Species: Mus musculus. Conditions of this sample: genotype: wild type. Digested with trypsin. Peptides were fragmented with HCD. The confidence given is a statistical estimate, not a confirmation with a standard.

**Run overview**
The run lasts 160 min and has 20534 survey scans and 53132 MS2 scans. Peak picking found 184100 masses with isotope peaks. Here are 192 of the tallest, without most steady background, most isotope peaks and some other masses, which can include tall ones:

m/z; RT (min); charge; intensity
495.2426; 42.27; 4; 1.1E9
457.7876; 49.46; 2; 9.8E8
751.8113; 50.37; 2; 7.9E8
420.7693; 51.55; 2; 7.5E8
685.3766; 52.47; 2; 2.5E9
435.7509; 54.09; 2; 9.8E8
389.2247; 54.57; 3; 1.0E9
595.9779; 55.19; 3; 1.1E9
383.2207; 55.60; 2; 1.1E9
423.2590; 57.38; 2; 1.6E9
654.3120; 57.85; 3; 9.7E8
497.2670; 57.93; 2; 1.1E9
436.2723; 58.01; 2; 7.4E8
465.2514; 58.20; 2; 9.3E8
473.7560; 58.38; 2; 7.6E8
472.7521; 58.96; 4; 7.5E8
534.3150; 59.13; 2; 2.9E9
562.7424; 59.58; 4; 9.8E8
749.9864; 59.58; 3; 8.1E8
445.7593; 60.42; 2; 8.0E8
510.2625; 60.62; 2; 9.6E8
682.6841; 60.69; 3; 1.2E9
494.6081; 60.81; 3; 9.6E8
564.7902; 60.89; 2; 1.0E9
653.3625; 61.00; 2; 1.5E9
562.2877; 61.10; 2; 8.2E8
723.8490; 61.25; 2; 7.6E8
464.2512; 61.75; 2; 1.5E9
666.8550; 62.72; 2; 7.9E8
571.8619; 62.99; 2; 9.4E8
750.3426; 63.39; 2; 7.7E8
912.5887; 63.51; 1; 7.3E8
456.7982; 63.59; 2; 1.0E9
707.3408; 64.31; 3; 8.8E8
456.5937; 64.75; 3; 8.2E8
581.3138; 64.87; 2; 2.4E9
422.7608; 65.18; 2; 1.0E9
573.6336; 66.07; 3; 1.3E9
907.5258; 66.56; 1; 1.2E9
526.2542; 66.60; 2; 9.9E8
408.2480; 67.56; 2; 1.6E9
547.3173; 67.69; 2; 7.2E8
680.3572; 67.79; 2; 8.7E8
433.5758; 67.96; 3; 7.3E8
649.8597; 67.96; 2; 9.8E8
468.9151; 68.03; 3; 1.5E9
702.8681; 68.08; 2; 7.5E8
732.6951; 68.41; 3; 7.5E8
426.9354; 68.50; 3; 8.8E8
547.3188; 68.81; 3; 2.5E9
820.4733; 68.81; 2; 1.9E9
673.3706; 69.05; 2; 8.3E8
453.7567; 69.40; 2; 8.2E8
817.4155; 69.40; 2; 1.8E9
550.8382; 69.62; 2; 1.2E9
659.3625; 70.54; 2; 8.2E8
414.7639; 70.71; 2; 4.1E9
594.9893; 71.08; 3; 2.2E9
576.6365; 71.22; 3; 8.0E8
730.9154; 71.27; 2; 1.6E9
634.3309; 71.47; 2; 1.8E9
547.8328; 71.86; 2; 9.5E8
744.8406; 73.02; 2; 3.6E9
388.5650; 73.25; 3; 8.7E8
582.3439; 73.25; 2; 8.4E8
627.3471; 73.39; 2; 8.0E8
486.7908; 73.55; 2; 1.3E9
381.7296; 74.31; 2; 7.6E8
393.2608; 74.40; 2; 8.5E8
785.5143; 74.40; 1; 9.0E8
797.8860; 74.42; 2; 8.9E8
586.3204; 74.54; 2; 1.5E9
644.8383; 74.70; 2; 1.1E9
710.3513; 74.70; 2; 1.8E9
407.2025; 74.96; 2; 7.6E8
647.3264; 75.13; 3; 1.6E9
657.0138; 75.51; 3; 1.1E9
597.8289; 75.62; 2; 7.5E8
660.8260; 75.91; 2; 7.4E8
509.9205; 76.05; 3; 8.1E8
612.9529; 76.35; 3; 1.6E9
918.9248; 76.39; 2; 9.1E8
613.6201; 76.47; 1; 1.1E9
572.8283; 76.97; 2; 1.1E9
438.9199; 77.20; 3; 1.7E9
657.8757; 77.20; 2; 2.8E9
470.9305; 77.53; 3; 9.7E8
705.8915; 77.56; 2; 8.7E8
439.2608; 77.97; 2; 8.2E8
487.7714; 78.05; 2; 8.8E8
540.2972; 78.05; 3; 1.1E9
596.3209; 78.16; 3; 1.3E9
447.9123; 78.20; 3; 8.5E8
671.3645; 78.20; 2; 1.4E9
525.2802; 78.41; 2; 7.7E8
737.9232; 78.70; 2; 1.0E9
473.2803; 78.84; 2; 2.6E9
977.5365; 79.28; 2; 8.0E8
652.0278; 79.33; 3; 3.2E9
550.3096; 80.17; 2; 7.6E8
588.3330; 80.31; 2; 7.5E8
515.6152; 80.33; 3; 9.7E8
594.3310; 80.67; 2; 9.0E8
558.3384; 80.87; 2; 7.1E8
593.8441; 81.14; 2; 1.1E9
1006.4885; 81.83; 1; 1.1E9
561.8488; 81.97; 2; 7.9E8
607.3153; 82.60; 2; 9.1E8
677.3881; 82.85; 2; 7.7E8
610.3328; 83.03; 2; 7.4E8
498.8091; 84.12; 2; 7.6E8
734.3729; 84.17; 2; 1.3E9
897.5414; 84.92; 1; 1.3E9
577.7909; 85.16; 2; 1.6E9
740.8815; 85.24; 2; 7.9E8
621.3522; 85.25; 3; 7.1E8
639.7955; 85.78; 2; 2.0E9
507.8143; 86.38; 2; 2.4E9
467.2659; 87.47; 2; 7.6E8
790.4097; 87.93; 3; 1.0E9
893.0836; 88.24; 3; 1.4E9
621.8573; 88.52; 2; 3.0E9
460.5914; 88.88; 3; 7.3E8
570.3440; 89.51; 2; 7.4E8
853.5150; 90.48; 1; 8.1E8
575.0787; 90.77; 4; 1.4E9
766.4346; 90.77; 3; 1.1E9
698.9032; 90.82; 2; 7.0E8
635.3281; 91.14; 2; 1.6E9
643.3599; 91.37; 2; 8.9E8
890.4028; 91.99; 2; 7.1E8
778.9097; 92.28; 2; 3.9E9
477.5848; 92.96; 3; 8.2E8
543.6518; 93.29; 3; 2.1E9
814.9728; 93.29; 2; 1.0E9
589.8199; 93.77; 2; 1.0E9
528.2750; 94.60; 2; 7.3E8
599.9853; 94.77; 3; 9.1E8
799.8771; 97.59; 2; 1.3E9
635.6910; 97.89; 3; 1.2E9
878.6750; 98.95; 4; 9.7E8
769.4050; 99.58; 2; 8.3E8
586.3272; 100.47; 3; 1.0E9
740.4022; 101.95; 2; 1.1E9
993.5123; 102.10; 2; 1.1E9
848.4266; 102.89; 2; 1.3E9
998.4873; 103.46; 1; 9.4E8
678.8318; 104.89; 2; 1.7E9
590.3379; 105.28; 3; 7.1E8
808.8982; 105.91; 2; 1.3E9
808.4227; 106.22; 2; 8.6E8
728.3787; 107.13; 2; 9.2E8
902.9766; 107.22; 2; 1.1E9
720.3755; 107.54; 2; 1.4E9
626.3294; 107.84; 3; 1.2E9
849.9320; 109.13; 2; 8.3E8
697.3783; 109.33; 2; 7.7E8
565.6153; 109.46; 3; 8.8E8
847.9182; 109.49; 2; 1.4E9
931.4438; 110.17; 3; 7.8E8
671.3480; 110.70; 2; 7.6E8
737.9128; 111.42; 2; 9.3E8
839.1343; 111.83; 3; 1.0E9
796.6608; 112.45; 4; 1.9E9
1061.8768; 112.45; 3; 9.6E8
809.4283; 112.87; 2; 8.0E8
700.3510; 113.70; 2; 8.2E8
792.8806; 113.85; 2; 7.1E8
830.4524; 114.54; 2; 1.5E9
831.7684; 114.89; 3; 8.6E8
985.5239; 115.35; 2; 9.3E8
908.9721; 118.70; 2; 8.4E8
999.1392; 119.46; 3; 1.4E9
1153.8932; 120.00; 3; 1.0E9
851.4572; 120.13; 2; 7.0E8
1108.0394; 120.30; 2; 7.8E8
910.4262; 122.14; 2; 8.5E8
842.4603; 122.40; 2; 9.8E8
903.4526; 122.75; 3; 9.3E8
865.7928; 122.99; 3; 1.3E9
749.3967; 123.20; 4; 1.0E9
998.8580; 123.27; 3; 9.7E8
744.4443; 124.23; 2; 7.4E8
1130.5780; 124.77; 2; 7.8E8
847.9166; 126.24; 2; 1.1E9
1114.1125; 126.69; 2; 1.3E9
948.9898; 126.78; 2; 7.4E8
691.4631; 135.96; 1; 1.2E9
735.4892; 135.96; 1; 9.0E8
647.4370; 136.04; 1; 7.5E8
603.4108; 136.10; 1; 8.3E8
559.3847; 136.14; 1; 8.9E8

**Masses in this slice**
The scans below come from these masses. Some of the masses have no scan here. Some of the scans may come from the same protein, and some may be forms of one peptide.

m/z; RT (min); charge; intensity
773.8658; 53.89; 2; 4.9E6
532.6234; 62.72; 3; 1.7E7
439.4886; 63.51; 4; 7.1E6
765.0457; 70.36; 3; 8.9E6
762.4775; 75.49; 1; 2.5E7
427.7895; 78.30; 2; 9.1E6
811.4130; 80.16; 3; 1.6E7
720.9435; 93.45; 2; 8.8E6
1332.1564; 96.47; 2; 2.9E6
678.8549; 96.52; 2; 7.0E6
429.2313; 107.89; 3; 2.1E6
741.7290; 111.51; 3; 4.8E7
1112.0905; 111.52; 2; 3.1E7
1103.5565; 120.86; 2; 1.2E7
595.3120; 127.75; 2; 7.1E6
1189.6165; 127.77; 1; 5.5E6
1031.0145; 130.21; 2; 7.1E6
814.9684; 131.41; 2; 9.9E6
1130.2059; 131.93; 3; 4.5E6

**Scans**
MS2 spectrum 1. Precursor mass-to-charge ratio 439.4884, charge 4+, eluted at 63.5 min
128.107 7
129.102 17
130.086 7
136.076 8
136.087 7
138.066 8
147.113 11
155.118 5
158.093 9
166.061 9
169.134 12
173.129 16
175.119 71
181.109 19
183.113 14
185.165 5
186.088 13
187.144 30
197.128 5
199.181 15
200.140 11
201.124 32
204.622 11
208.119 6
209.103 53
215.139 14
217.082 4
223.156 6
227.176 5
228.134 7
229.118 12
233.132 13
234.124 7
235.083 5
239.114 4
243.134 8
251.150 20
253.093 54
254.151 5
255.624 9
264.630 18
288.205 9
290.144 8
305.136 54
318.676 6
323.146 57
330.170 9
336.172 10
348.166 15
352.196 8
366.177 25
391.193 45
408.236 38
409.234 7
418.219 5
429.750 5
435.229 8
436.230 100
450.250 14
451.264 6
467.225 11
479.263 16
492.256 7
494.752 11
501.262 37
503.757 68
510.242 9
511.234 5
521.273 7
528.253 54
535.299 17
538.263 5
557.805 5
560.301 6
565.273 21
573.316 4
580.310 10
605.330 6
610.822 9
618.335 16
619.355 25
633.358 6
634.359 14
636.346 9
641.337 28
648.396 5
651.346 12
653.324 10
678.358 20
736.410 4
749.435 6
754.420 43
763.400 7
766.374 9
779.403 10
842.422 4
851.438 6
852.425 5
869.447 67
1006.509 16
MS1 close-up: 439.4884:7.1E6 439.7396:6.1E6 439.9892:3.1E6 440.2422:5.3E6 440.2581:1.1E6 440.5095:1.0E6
Proposed peptide: HANIVTLHDLIHTDR (very high)
Ion assignments: 158.093 y1-NH3; 173.129 internal-VT-CO; 175.119 y1; 181.109 a2; 183.113 internal-VT-H2O; 186.088 internal-AN; 187.144 internal-TL-CO; 197.128 internal-TL-H2O; 199.181 internal-LI-CO; 200.140 internal-NI-CO; 201.124 internal-VT; 209.103 b2; 215.139 internal-TL; 217.082 internal-TD; 223.156 internal-LH-CO; 227.176 internal-LI; 228.134 internal-NI; 229.118 internal-DL; 239.114 internal-HT; 251.150 internal-LH; 253.093 internal-HD; 255.624 y4-H2O++; 264.630 y4++; 290.144 y2; 305.136 b3-H2O; 318.676 b6++; 323.146 b3; 336.172 y8+++; 352.196 internal-TLH; 366.177 internal-LHD; 391.193 y3; 408.236 a4; 418.219 b4-H2O; 435.229 y7++; 436.230 b4; 451.264 internal-VTLH; 467.225 internal-TLHD; 479.263 internal-LHDL; 492.256 b9-H2O++; 494.752 y8-H2O++; 501.262 b9++; 503.757 y8++; 510.242 y4-H2O; 528.253 y4; 535.299 b5; 557.805 b10++; 560.301 y9++; 610.822 y10++; 618.335 b6-H2O; 636.346 b6; 641.337 y5; 651.346 y11-H2O++; 736.410 y6-H2O; 749.435 b7; 754.420 y6; 851.438 y7-H2O; 852.425 y7-NH3; 869.447 y7; 1006.509 y8

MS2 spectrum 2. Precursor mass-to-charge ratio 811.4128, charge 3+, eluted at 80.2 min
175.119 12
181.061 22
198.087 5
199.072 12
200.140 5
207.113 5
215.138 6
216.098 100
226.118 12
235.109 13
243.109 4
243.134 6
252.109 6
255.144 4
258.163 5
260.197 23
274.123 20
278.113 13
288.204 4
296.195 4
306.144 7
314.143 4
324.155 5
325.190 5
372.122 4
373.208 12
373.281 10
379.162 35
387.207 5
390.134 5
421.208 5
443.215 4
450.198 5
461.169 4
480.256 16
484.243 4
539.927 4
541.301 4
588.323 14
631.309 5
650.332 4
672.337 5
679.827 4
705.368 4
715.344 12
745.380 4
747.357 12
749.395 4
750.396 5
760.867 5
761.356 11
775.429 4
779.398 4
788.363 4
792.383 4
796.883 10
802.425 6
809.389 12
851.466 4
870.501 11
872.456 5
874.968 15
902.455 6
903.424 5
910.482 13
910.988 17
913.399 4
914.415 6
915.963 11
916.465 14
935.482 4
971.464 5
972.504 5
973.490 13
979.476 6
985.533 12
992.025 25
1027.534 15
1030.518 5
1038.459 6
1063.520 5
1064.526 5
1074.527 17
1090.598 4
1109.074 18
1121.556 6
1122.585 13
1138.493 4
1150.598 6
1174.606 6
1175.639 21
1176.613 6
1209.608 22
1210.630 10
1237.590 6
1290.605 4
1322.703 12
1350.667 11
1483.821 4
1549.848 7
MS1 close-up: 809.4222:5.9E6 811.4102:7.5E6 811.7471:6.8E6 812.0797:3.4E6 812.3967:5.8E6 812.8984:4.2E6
Proposed peptide: SQYAYAAQNLLSHDSHSSVILK (very high)
Ion assignments: 198.087 b2-H2O; 199.072 b2-NH3; 216.098 b2; 260.197 y2; 306.144 internal-AYA; 373.281 y3; 379.162 b3; 450.198 b4; 715.344 b13-H2O++; 775.429 y14++; 870.501 y8; 874.968 y16++; 910.482 y17++; 910.988 y17++ isotope; 985.533 y9; 992.025 y18++; 1027.534 y19++; 1109.074 y20++; 1122.585 y10; 1209.608 y11; 1322.703 y12; 1549.848 y14
Likely also present: LC(cam)LYTAC(cam)AGIQPEK, 2+, precursor 812.40. Ions: 274.123 b2; 373.208 y3; 387.207 b3; 1074.527 y10; 1237.590 y11; 1350.667 y12

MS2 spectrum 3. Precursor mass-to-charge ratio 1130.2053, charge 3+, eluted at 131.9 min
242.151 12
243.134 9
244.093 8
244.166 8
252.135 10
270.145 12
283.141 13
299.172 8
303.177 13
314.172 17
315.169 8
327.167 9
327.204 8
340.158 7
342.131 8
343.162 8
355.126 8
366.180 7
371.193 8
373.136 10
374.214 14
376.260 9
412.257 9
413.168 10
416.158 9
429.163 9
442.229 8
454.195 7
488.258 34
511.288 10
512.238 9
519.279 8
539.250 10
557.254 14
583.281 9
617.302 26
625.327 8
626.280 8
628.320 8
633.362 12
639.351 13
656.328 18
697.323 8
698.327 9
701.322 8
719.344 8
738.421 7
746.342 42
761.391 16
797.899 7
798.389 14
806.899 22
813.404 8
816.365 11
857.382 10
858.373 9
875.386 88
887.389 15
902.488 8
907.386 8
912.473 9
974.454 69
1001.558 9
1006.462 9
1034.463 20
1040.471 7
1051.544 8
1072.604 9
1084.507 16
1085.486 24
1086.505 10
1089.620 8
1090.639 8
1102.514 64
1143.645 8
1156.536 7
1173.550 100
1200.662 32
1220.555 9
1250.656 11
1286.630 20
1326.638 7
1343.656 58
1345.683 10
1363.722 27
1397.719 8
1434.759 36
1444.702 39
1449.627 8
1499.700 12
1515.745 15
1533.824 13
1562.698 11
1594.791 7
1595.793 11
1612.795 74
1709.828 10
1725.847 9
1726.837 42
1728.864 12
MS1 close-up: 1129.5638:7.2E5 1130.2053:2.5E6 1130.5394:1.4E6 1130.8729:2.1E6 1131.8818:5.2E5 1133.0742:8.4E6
Proposed peptide: ALEAGDVC(cam)AFWDNLVNPATGLAQVEEENAQR isolated at M+1 (very high)
Ion assignments: 242.151 internal-GLA; 243.134 internal-LE; 244.093 internal-EN; 252.135 internal-PAT-H2O; 270.145 internal-PAT; 283.141 internal-NPA; 299.172 internal-AQV; 303.177 y2; 314.172 b3; 327.167 internal-PATG; 327.204 internal-NLV; 343.162 internal-DNL; 355.126 internal-EEN-H2O; 371.193 internal-LEAG; 373.136 internal-EEN; 374.214 y3; 412.257 internal-LAQV; 416.158 internal-WDN; 442.229 b5; 488.258 y4; 511.288 internal-PATGLA; 539.250 b6-H2O; 557.254 b6; 617.302 y5; 656.328 b7; 746.342 y6; 797.899 y15-H2O++; 798.389 y15-NH3++; 806.899 y15++; 816.365 b8; 857.382 y7-H2O; 875.386 y7; 887.389 b9; 974.454 y8; 1006.462 a10; 1034.463 b10; 1084.507 y9-H2O; 1085.486 y9-NH3; 1102.514 y9; 1156.536 y10-NH3; 1173.550 y10; 1220.555 b11; 1286.630 y11; 1326.638 y12-NH3; 1343.656 y12; 1444.702 y13; 1449.627 b13; 1515.745 y14; 1562.698 b14; 1594.791 y15-H2O; 1595.793 y15-H2O isotope; 1612.795 y15; 1709.828 y16-NH3; 1726.837 y16

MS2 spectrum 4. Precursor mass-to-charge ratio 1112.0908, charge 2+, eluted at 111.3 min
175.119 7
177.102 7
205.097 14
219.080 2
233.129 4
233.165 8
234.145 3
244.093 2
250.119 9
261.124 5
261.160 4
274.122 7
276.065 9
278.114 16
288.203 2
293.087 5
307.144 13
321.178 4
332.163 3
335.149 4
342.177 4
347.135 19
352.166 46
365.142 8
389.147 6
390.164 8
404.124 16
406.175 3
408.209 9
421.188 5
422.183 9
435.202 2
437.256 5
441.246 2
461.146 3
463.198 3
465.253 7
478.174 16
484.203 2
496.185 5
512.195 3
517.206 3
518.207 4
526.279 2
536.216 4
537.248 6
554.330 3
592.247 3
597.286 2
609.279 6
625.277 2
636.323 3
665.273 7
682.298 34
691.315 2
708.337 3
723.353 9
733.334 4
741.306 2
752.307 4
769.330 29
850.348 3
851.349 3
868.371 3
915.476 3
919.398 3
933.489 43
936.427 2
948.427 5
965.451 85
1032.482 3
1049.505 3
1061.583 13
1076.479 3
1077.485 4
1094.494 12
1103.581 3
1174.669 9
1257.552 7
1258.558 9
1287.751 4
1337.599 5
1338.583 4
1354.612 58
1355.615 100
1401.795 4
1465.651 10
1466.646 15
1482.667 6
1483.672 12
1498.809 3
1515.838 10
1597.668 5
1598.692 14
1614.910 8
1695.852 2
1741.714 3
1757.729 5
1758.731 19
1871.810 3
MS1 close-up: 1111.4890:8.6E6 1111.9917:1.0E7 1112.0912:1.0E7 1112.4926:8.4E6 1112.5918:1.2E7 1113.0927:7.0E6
Proposed peptide: NYSMIVNNLLKPISVESSSK (very high)
Ion assignments: 234.145 y2; 250.119 a2; 278.114 b2; 321.178 y3; 332.163 internal-SMI; 342.177 internal-NNL; 347.135 b3-H2O; 365.142 b3; 408.209 y4; 441.246 internal-IVNN; 478.174 b4-H2O; 496.185 b4; 537.248 y5; 592.247 b5-NH3; 636.323 y6; 691.315 b6-NH3; 708.337 b6; 723.353 y7; 915.476 y9-H2O; 919.398 b8-NH3; 933.489 y9; 936.427 b8; 1032.482 b9-NH3; 1049.505 b9; 1061.583 y10; 1103.581 precursor-NH3++; 1174.669 y11; 1287.751 y12; 1401.795 y13; 1498.809 y14-NH3; 1515.838 y14; 1614.910 y15

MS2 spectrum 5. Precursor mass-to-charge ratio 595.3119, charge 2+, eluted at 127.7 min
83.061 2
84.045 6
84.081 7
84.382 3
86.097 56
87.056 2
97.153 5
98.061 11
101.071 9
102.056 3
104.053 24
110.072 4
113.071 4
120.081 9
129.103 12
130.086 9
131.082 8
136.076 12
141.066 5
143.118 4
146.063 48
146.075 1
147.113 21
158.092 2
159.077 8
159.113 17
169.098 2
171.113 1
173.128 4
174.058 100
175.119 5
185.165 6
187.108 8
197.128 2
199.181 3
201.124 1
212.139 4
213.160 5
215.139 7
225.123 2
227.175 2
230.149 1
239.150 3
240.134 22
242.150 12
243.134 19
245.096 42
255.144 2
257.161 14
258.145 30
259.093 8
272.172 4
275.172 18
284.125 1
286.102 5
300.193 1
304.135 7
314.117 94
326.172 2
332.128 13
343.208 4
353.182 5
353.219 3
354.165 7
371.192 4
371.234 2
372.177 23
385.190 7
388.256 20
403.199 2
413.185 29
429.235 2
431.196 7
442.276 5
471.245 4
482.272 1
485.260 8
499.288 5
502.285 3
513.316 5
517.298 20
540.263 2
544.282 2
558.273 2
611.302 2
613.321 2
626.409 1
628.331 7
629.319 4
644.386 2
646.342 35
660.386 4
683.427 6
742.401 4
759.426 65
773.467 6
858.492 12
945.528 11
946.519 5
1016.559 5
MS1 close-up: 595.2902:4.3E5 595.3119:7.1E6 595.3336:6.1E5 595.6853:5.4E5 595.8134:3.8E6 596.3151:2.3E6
Proposed peptide: (ac)-MASVLEELQK (very high)
Ion assignments: 84.045 immonium E-H2O; 84.081 immonium K-NH3; 86.097 immonium L/I; 101.071 immonium Q; 102.056 immonium E; 104.053 immonium M; 129.103 y1-H2O; 130.086 y1-NH3; 131.082 internal-AS-CO; 141.066 internal-AS-H2O; 146.063 a1; 147.113 y1; 159.077 internal-AS; 159.113 internal-SV-CO; 169.098 internal-SV-H2O; 174.058 b1; 185.165 internal-VL-CO; 187.108 internal-SV; 213.160 internal-VL; 215.139 internal-LE-CO; 225.123 internal-LE-H2O; 242.150 internal-LQ; 243.134 internal-LE; 245.096 b2; 257.161 y2-H2O; 258.145 y2-NH3; 259.093 internal-EE; 275.172 y2; 300.193 internal-SVL; 304.135 a3; 314.117 b3-H2O; 332.128 b3; 353.182 internal-ELQ-H2O; 354.165 internal-LEE-H2O; 371.192 internal-ELQ; 372.177 internal-LEE; 388.256 y3; 403.199 a4; 413.185 b4-H2O; 429.235 internal-SVLE; 431.196 b4; 471.245 internal-VLEE; 485.260 internal-LEEL; 499.288 y4-H2O; 517.298 y4; 544.282 b5; 628.331 y5-H2O; 629.319 y5-NH3; 646.342 y5; 742.401 y6-NH3; 759.426 y6; 858.492 y7; 945.528 y8; 1016.559 y9

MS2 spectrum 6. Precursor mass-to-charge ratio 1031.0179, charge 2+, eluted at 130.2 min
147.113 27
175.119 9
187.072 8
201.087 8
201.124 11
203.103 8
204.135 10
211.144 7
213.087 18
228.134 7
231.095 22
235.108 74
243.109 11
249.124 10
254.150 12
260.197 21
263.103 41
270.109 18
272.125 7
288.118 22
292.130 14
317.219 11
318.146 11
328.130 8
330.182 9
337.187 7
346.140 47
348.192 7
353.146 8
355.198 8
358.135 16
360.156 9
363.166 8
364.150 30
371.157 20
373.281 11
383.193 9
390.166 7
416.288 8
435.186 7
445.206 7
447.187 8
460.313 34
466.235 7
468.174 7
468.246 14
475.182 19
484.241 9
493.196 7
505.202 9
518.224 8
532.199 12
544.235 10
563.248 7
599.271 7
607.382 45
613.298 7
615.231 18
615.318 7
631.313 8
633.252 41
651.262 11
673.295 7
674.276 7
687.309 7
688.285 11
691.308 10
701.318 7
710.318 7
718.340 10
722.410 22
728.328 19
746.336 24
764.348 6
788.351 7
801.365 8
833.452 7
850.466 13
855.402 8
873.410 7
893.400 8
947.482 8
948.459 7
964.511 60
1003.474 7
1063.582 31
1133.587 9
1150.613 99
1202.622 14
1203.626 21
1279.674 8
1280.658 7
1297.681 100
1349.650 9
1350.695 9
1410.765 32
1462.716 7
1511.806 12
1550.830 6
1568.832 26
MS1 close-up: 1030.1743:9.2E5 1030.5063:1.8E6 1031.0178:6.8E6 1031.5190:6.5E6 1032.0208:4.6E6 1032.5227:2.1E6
Proposed peptide: DFTEGTLFSVNQDFSLIK (very high)
Ion assignments: 147.113 y1; 187.072 internal-EG; 201.124 internal-SL; 235.108 a2; 243.109 internal-NQ; 249.124 internal-FT; 260.197 y2; 263.103 b2; 270.109 internal-TEG-H2O; 288.118 internal-TEG; 330.182 internal-LFS-H2O; 346.140 b3-H2O; 348.192 internal-LFS; 358.135 internal-NQD; 364.150 b3; 373.281 y3; 435.186 internal-FTEG; 460.313 y4; 475.182 b4-H2O; 493.196 b4; 505.202 internal-NQDF; 532.199 b5-H2O; 607.382 y5; 633.252 b6-H2O; 651.262 b6; 722.410 y6; 746.336 b7-H2O; 764.348 b7; 850.466 y7; 893.400 b8-H2O; 947.482 y8-NH3; 964.511 y8; 1063.582 y9; 1133.587 y10-NH3; 1150.613 y10; 1279.674 y11-H2O; 1280.658 y11-NH3; 1297.681 y11; 1410.765 y12; 1511.806 y13; 1550.830 y14-H2O; 1568.832 y14

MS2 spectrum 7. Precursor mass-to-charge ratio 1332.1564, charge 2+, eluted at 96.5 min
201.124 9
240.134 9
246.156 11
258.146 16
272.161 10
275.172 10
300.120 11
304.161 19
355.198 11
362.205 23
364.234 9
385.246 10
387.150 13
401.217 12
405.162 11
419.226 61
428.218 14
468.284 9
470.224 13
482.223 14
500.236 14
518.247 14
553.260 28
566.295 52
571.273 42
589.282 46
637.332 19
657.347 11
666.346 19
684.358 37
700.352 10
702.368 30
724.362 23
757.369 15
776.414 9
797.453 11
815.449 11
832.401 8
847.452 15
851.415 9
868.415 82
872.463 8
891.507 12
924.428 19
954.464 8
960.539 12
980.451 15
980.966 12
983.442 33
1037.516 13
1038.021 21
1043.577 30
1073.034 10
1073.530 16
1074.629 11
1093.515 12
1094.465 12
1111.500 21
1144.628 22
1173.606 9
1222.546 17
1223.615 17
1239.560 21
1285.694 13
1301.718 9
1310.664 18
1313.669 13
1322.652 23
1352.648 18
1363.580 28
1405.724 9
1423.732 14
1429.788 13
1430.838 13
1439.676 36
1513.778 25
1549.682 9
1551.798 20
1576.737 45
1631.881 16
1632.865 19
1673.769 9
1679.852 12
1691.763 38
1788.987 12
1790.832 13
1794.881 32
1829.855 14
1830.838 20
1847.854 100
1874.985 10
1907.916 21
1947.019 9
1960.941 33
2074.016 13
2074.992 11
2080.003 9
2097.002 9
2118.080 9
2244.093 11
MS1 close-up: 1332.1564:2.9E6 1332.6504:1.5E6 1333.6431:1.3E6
Proposed peptide: TSESLALIGVDHSLQQDGSSAFGSQK isolated at M+1 (very high)
Ion assignments: 201.124 internal-SL; 258.146 y2-NH3; 272.161 internal-SLA; 275.172 y2; 300.120 b3-H2O; 362.205 y3; 385.246 internal-SLAL; 387.150 b4-H2O; 401.217 y4-H2O; 405.162 b4; 419.226 y4; 500.236 b5-H2O; 518.247 b5; 566.295 y5; 571.273 b6-H2O; 589.282 b6; 637.332 y6; 684.358 b7-H2O; 702.368 b7; 724.362 y7; 776.414 b15++; 815.449 b8; 868.415 y9; 872.463 b9; 924.428 y18++; 980.966 y19++; 983.442 y10; 1037.516 y20++; 1038.021 y20++ isotope; 1073.034 y21++; 1073.530 y21++ isotope; 1094.465 y11-NH3; 1111.500 y11; 1222.546 y12-NH3; 1223.615 b12; 1239.560 y12; 1310.664 b13; 1322.652 precursor-H2O++; 1352.648 y13; 1405.724 b14-H2O; 1423.732 b14; 1439.676 y14; 1551.798 b15; 1576.737 y15; 1673.769 y16-H2O; 1679.852 b16; 1691.763 y16; 1790.832 y17; 1794.881 b17; 1829.855 y18-H2O; 1830.838 y18-NH3; 1847.854 y18; 1960.941 y19; 2074.016 y20; 2080.003 b21-NH3; 2097.002 b21; 2244.093 b22

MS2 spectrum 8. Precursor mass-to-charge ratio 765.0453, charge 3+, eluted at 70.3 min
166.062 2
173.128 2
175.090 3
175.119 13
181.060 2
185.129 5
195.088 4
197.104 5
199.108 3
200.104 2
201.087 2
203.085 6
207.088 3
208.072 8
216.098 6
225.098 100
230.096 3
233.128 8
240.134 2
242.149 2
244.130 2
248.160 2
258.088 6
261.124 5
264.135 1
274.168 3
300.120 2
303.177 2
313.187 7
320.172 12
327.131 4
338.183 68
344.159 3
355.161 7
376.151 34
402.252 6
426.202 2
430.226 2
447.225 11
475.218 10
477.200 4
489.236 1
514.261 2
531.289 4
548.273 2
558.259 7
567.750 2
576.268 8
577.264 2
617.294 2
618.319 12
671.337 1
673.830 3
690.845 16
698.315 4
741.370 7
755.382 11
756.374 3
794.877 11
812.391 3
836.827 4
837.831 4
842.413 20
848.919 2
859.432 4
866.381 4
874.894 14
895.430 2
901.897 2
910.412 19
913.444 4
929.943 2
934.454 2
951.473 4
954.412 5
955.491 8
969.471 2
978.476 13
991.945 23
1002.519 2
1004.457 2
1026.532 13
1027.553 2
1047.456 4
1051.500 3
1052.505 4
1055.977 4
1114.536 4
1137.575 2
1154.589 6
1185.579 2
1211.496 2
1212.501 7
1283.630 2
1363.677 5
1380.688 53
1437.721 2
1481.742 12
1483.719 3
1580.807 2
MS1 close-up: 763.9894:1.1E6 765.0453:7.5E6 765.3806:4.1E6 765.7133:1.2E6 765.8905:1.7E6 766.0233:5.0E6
Proposed peptide: SHLPYDVTPEQALSHSEVQR (very high)
Ion assignments: 175.119 y1; 185.129 internal-AL; 197.104 a2; 199.108 internal-TP; 200.104 internal-QA; 207.088 b2-H2O; 225.098 b2; 233.128 internal-PY-CO; 261.124 internal-PY; 303.177 y2; 313.187 internal-QAL; 320.172 b3-H2O; 338.183 b3; 355.161 internal-PEQ; 376.151 internal-PYD; 402.252 y3; 475.218 internal-PYDV; 489.236 internal-LPYD; 514.261 y4-NH3; 531.289 y4; 576.268 internal-PYDVT; 618.319 y5; 690.845 y12++; 741.370 y13++; 755.382 y6; 812.391 b7; 842.413 y7; 895.430 b8-H2O; 913.444 b8; 929.943 y16++; 955.491 y8; 969.471 y17-H2O++; 978.476 y17++; 1026.532 y9; 1051.500 b19-NH3++; 1137.575 y10-NH3; 1154.589 y10; 1283.630 y11; 1363.677 y12-NH3; 1380.688 y12; 1481.742 y13; 1580.807 y14

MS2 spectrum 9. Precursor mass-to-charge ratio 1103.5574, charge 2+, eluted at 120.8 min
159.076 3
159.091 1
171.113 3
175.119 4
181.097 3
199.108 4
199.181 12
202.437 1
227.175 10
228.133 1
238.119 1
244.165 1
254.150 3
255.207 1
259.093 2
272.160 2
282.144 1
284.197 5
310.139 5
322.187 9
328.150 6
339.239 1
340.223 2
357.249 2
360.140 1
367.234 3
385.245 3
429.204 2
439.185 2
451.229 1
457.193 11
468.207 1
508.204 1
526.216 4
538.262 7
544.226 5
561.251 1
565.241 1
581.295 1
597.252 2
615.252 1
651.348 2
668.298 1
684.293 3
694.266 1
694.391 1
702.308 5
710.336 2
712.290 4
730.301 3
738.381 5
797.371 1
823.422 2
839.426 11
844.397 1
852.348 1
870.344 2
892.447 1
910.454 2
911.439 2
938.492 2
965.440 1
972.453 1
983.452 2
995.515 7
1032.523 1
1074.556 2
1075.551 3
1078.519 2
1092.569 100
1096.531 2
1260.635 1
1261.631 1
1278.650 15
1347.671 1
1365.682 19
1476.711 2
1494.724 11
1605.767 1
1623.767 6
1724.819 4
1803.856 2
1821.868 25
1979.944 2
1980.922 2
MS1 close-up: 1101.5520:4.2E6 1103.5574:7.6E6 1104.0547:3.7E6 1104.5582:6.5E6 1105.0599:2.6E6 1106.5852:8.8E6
Proposed peptide: LLGTPTEESWPGVTSISEFR (very high)
Ion assignments: 159.076 internal-GT; 159.091 immonium W; 171.113 internal-LG; 175.119 y1; 181.097 internal-TP-H2O; 199.108 internal-TP; 199.181 a2; 227.175 b2; 254.150 internal-PGV; 259.093 internal-EE; 272.160 internal-LGT; 284.197 b3; 310.139 internal-PTE-H2O; 322.187 y2; 328.150 internal-PTE; 357.249 a4; 360.140 internal-TEE; 367.234 b4-H2O; 385.245 b4; 451.229 y3; 457.193 internal-PTEE; 538.262 y4; 544.226 internal-PTEES; 651.348 y5; 730.301 internal-PTEESW; 738.381 y6; 823.422 b8-H2O; 839.426 y7; 910.454 b9-H2O; 911.439 y16++; 938.492 y8; 995.515 y9; 1074.556 y10-H2O; 1075.551 y10-NH3; 1092.569 y10; 1096.531 b10-H2O; 1260.635 y11-H2O; 1261.631 y11-NH3; 1278.650 y11; 1347.671 y12-H2O; 1365.682 y12; 1476.711 y13-H2O; 1494.724 y13; 1605.767 y14-H2O; 1623.767 y14; 1724.819 y15; 1803.856 y16-H2O; 1821.868 y16; 1979.944 y18

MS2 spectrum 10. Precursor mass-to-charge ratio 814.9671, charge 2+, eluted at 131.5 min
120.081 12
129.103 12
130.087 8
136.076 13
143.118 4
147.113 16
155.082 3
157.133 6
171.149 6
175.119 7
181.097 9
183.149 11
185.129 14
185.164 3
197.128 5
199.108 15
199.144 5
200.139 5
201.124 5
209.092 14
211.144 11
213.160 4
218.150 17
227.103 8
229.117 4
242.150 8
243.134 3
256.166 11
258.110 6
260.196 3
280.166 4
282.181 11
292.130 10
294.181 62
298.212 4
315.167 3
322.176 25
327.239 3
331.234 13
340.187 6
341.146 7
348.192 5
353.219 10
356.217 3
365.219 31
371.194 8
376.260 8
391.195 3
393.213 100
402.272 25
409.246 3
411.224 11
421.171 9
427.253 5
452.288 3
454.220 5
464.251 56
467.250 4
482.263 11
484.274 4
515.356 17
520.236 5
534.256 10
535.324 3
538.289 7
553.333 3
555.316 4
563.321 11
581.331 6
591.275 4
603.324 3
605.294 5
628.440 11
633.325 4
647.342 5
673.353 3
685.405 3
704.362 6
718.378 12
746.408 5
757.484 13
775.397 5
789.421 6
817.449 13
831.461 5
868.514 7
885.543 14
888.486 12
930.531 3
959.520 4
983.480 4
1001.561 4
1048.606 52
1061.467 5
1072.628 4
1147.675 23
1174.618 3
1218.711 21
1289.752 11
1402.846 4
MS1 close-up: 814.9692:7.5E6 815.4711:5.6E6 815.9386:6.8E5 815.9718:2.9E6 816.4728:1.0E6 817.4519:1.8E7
Proposed peptide: EPLAAVYQELLALAK (very high)
Ion assignments: 129.103 y1-H2O; 130.087 y1-NH3; 136.076 immonium Y; 147.113 y1; 157.133 internal-LA-CO; 183.149 internal-PL-CO; 185.129 internal-LA; 199.108 a2; 200.139 y2-H2O; 201.124 y2-NH3; 209.092 b2-H2O; 211.144 internal-PL; 218.150 y2; 227.103 b2; 242.150 internal-AAV; 243.134 internal-EL; 256.166 internal-LAA; 258.110 internal-QE; 282.181 internal-PLA; 292.130 internal-YQ; 298.212 internal-LLA; 322.176 b3-H2O; 331.234 y3; 340.187 b3; 353.219 internal-PLAA; 356.217 internal-ELL; 371.194 internal-QEL; 391.195 internal-VYQ; 393.213 b4-H2O; 402.272 y4; 411.224 b4; 421.171 internal-YQE; 427.253 internal-ELLA; 452.288 internal-PLAAV; 464.251 b5-H2O; 482.263 b5; 484.274 internal-QELL; 515.356 y5; 534.256 internal-YQEL; 553.333 a6; 563.321 b6-H2O; 581.331 b6; 628.440 y6; 757.484 y7; 868.514 y8-NH3; 885.543 y8; 983.480 b9-H2O; 1048.606 y9; 1147.675 y10; 1218.711 y11; 1289.752 y12

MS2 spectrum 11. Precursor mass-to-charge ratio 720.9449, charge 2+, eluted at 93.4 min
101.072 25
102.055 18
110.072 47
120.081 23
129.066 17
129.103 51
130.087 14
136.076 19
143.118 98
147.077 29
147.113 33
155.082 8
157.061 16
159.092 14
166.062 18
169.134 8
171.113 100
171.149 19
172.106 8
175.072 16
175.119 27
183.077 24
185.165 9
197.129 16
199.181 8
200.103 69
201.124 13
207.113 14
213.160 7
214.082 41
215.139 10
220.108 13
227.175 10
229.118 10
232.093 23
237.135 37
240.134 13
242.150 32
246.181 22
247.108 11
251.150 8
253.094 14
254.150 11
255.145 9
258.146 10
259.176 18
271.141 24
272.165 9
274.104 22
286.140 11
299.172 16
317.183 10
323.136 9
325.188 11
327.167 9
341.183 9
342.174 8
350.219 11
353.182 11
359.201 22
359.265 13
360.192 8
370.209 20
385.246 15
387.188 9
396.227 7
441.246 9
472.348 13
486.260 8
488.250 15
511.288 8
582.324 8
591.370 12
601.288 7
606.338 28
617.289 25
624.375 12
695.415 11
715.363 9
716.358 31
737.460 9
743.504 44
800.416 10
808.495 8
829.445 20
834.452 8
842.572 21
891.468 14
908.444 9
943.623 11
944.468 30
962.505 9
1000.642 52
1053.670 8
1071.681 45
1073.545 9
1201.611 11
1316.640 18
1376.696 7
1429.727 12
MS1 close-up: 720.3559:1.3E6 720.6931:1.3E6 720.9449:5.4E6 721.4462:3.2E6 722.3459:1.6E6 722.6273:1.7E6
Proposed peptide: AVAQAGTVGTLLIVK (very high)
Ion assignments: 101.072 immonium Q; 129.103 y1-H2O; 130.087 y1-NH3; 143.118 a2; 147.113 y1; 171.113 b2; 240.134 internal-GTV-H2O; 242.150 b3; 246.181 y2; 258.146 internal-GTV; 271.141 internal-AQA; 299.172 internal-VAQ; 353.182 b4-NH3; 359.265 y3; 370.209 b4; 385.246 internal-GTLL; 441.246 b5; 472.348 y4; 591.370 y12-H2O++; 743.504 y7; 842.572 y8; 943.623 y9; 1000.642 y10; 1053.670 y11-H2O; 1071.681 y11

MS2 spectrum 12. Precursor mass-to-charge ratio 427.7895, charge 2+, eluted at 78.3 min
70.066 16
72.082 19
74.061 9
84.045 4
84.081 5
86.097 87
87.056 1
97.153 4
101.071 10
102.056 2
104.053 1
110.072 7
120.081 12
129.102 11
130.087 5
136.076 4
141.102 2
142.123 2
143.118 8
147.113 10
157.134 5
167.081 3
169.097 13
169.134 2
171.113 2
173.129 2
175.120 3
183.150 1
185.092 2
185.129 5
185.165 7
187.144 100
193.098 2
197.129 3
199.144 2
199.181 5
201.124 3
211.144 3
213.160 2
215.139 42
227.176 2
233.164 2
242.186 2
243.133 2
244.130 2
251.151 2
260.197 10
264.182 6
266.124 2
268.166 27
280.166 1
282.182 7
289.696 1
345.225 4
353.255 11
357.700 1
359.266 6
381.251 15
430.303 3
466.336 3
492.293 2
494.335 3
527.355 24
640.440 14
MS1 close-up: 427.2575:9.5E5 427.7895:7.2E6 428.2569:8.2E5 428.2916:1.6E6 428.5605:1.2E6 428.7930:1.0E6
Proposed peptide: TLLPAVIK (very high)
Ion assignments: 70.066 immonium P; 72.082 immonium V; 74.061 a1; 84.081 immonium K-NH3; 86.097 immonium L/I; 129.102 y1-H2O; 130.087 y1-NH3; 141.102 internal-PA-CO; 143.118 internal-AV-CO; 147.113 y1; 169.097 internal-PA; 171.113 internal-AV; 183.150 internal-LP-CO; 185.165 internal-VI-CO; 187.144 a2; 197.129 b2-H2O; 199.181 internal-LL-CO; 211.144 internal-LP; 213.160 internal-VI; 215.139 b2; 227.176 internal-LL; 242.186 y2-H2O; 260.197 y2; 264.182 y5++; 268.166 internal-PAV; 282.182 internal-LPA; 359.266 y3; 381.251 internal-LPAV; 430.303 y4; 527.355 y5; 640.440 y6

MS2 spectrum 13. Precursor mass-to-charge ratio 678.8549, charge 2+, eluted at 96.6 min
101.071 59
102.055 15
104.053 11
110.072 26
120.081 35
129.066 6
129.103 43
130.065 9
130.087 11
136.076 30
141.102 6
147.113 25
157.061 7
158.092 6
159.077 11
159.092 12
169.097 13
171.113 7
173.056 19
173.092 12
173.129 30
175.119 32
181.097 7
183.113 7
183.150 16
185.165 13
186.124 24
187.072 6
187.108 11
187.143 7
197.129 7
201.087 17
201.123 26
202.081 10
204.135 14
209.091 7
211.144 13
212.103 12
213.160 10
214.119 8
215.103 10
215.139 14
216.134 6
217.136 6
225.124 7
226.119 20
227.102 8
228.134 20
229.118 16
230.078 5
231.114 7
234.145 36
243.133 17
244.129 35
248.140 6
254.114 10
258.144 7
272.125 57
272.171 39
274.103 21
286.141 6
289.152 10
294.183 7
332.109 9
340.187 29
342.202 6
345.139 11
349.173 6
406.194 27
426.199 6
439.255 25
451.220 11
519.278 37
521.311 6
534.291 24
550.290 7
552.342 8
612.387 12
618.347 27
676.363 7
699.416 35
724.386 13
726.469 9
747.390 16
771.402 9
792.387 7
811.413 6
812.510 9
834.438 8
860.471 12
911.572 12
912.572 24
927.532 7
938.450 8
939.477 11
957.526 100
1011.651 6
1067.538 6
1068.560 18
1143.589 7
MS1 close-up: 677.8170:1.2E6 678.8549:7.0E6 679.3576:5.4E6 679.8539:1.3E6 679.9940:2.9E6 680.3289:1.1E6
Proposed peptide: DGVQPLEVLGDSK (very high)
Ion assignments: 101.071 immonium Q; 102.055 immonium E; 129.103 y1-H2O; 130.087 y1-NH3; 147.113 y1; 173.056 b2; 216.134 y2-H2O; 234.145 y2; 244.129 a3; 254.114 b3-H2O; 272.125 b3; 286.141 internal-LGD; 340.187 internal-PLE; 342.202 internal-LEV; 349.173 y3; 406.194 y4; 439.255 internal-PLEV; 519.278 y5; 534.291 y10-H2O++; 552.342 internal-PLEVL; 618.347 y6; 747.390 y7; 860.471 y8; 957.526 y9; 1068.560 y10-NH3
Likely also present: SADAVSVIPVLQR, 2+, precursor 677.89. Ions: 159.077 b2; 175.119 y1; 274.103 b3; 345.139 b4; 612.387 y5; 911.572 y8

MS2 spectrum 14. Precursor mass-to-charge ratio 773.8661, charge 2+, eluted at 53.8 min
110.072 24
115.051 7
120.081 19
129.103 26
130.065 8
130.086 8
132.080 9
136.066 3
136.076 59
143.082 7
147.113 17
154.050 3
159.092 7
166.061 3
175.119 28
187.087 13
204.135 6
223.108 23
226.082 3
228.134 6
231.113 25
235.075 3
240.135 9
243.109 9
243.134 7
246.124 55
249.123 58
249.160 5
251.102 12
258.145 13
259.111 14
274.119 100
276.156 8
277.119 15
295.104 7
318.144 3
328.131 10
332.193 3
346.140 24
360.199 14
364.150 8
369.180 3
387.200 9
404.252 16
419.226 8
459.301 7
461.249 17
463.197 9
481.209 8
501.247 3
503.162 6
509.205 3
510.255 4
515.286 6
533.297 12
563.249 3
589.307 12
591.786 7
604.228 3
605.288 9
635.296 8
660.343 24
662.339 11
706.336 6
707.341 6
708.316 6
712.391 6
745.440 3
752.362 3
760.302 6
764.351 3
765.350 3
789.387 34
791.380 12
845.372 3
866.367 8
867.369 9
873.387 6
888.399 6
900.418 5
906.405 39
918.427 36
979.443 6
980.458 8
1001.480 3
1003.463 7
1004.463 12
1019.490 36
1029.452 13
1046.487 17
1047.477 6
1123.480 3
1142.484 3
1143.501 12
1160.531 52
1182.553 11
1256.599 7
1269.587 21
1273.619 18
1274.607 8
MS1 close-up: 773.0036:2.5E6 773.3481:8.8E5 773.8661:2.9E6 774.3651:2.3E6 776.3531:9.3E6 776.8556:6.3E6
Proposed peptide: SWINQEEAQTGQR (very high)
Ion assignments: 159.092 immonium W; 175.119 y1; 246.124 a2; 274.119 b2; 360.199 y3; 387.200 b3; 461.249 y4; 501.247 b4; 589.307 y5; 660.343 y6; 765.350 precursor-NH3++; 789.387 y7; 900.418 y8-H2O; 918.427 y8; 1029.452 y9-NH3; 1046.487 y9; 1143.501 y10-NH3; 1160.531 y10; 1256.599 y11-NH3; 1273.619 y11

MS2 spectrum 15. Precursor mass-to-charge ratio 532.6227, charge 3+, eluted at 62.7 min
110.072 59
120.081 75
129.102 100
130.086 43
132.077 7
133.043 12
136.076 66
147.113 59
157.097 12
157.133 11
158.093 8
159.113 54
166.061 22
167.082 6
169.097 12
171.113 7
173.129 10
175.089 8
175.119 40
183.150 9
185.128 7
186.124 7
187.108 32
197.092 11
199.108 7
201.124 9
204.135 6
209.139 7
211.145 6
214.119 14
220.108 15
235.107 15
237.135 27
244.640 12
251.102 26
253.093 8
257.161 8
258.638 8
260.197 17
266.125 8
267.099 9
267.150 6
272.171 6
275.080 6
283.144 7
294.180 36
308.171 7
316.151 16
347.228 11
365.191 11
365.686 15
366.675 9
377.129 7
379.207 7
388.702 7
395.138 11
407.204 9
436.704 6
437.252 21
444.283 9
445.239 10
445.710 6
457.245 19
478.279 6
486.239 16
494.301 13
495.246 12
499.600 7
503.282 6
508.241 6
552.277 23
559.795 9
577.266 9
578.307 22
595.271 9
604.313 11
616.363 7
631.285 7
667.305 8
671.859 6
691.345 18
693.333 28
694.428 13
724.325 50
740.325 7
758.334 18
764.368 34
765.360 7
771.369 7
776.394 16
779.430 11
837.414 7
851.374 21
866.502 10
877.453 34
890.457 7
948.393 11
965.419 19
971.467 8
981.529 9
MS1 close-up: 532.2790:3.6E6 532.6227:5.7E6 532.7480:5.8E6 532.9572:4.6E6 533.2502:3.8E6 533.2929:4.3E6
Proposed peptide: VHQLHDTASIFSLK (very high)
Ion assignments: 110.072 immonium H; 120.081 immonium F; 129.102 y1-H2O; 130.086 y1-NH3; 147.113 y1; 209.139 a2; 237.135 b2; 260.197 y2; 308.171 b5++; 347.228 y3; 365.191 b3; 365.686 b6++; 379.207 internal-HQL; 407.204 b7-H2O++; 478.279 b4; 486.239 b9-H2O++; 494.301 y4; 495.246 b9++; 499.600 y13+++; 559.795 y10++; 671.859 y12-NH3++; 866.502 y8; 971.467 b9-H2O; 981.529 y9
Likely also present: KTYDSYLGDDYVR, 3+, precursor 532.25. Ions: 175.119 y1; 437.252 y3; 508.241 b4; 552.277 y4; 595.271 b5; 667.305 y5; 724.325 y6; 758.334 b6; 837.414 y7

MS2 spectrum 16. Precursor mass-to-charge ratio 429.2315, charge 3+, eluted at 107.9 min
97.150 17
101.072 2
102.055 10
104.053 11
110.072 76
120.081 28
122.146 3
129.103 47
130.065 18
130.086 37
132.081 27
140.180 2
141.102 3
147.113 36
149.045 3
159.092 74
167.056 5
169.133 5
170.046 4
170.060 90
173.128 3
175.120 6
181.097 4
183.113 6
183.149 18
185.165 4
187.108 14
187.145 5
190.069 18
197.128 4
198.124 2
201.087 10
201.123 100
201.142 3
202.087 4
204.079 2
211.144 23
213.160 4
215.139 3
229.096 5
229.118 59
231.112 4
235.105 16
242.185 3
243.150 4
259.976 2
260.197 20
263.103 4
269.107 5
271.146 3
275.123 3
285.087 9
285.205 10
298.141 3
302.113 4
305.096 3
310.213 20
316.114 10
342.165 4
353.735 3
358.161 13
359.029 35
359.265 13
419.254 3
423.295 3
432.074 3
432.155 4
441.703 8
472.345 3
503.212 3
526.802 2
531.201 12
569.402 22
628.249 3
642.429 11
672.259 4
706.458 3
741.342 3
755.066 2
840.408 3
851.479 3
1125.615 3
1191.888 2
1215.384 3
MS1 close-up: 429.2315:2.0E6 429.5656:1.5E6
Proposed peptide: WDFMHPIVLK (very high)
Ion assignments: 104.053 immonium M; 110.072 immonium H; 120.081 immonium F; 129.103 y1-H2O; 130.086 y1-NH3; 147.113 y1; 159.092 immonium W; 242.185 y2-H2O; 260.197 y2; 285.205 y5++; 302.113 b2; 310.213 internal-PIV; 353.735 y6++; 359.265 y3; 419.254 y7++; 423.295 internal-PIVL; 472.345 y4; 531.201 internal-DFMH; 569.402 y5; 706.458 y6

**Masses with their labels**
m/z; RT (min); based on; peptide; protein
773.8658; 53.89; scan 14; SWINQEEAQTGQR; Iqgap3
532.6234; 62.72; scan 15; VHQLHDTASIFSLK; Cdk18
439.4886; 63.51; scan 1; HANIVTLHDLIHTDR; Cdk18
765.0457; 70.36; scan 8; SHLPYDVTPEQALSHSEVQR; Iqgap3
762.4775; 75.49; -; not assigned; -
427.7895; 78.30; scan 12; TLLPAVIK; Iqgap3
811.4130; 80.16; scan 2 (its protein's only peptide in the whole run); SQYAYAAQNLLSHDSHSSVILK; Ccnt1 (rests on one peptide)
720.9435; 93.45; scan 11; AVAQAGTVGTLLIVK; Tkfc
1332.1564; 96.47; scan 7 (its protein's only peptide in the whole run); TSESLALIGVDHSLQQDGSSAFGSQK isolated at M+1; Ccnt1 (rests on one peptide)
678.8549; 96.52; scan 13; DGVQPLEVLGDSK; Mki67
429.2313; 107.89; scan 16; WDFMHPIVLK; Cul5
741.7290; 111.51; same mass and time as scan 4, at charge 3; NYSMIVNNLLKPISVESSSK; Cacybp
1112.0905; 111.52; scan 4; NYSMIVNNLLKPISVESSSK; Cacybp
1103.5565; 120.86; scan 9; LLGTPTEESWPGVTSISEFR; Cdk18
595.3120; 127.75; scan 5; (ac)-MASVLEELQK; Cacybp
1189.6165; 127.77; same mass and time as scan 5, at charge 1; (ac)-MASVLEELQK; Cacybp
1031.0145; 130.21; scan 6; DFTEGTLFSVNQDFSLIK; Cul5
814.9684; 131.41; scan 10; EPLAAVYQELLALAK; Iqgap3
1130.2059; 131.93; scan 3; ALEAGDVC(cam)AFWDNLVNPATGLAQVEEENAQR isolated at M+1; Iqgap3

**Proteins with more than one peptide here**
- Scans 1, 9 and 15: 3 peptides of Cyclin-dependent kinase 18 (Cdk18, Q04899). These scans cover residues 176-190, 333-352 and 409-422 of its 451 residues.
- Scans 2 and 7: 2 peptides of Cyclin-T1 (Ccnt1, Q9QWV9). These scans cover residues 351-376 and 416-437 of its 724 residues.
- Scans 3, 8, 10, 12 and 14: 5 peptides of IQ motif containing GTPase activating protein 3 (Iqgap3, F8VQ29). These scans cover residues 242-256, 454-484, 760-767 and 1082-1114 of its 1632 residues.
- Scans 4 and 5: 2 peptides of Calcyclin-binding protein (Cacybp, Q9CXW3). These scans cover residues 1-10 and 125-144 of its 229 residues.
- Scans 6 and 16: 2 peptides of Cullin-5 (Cul5, Q9D5V5). These scans cover residues 19-28 and 659-676 of its 780 residues.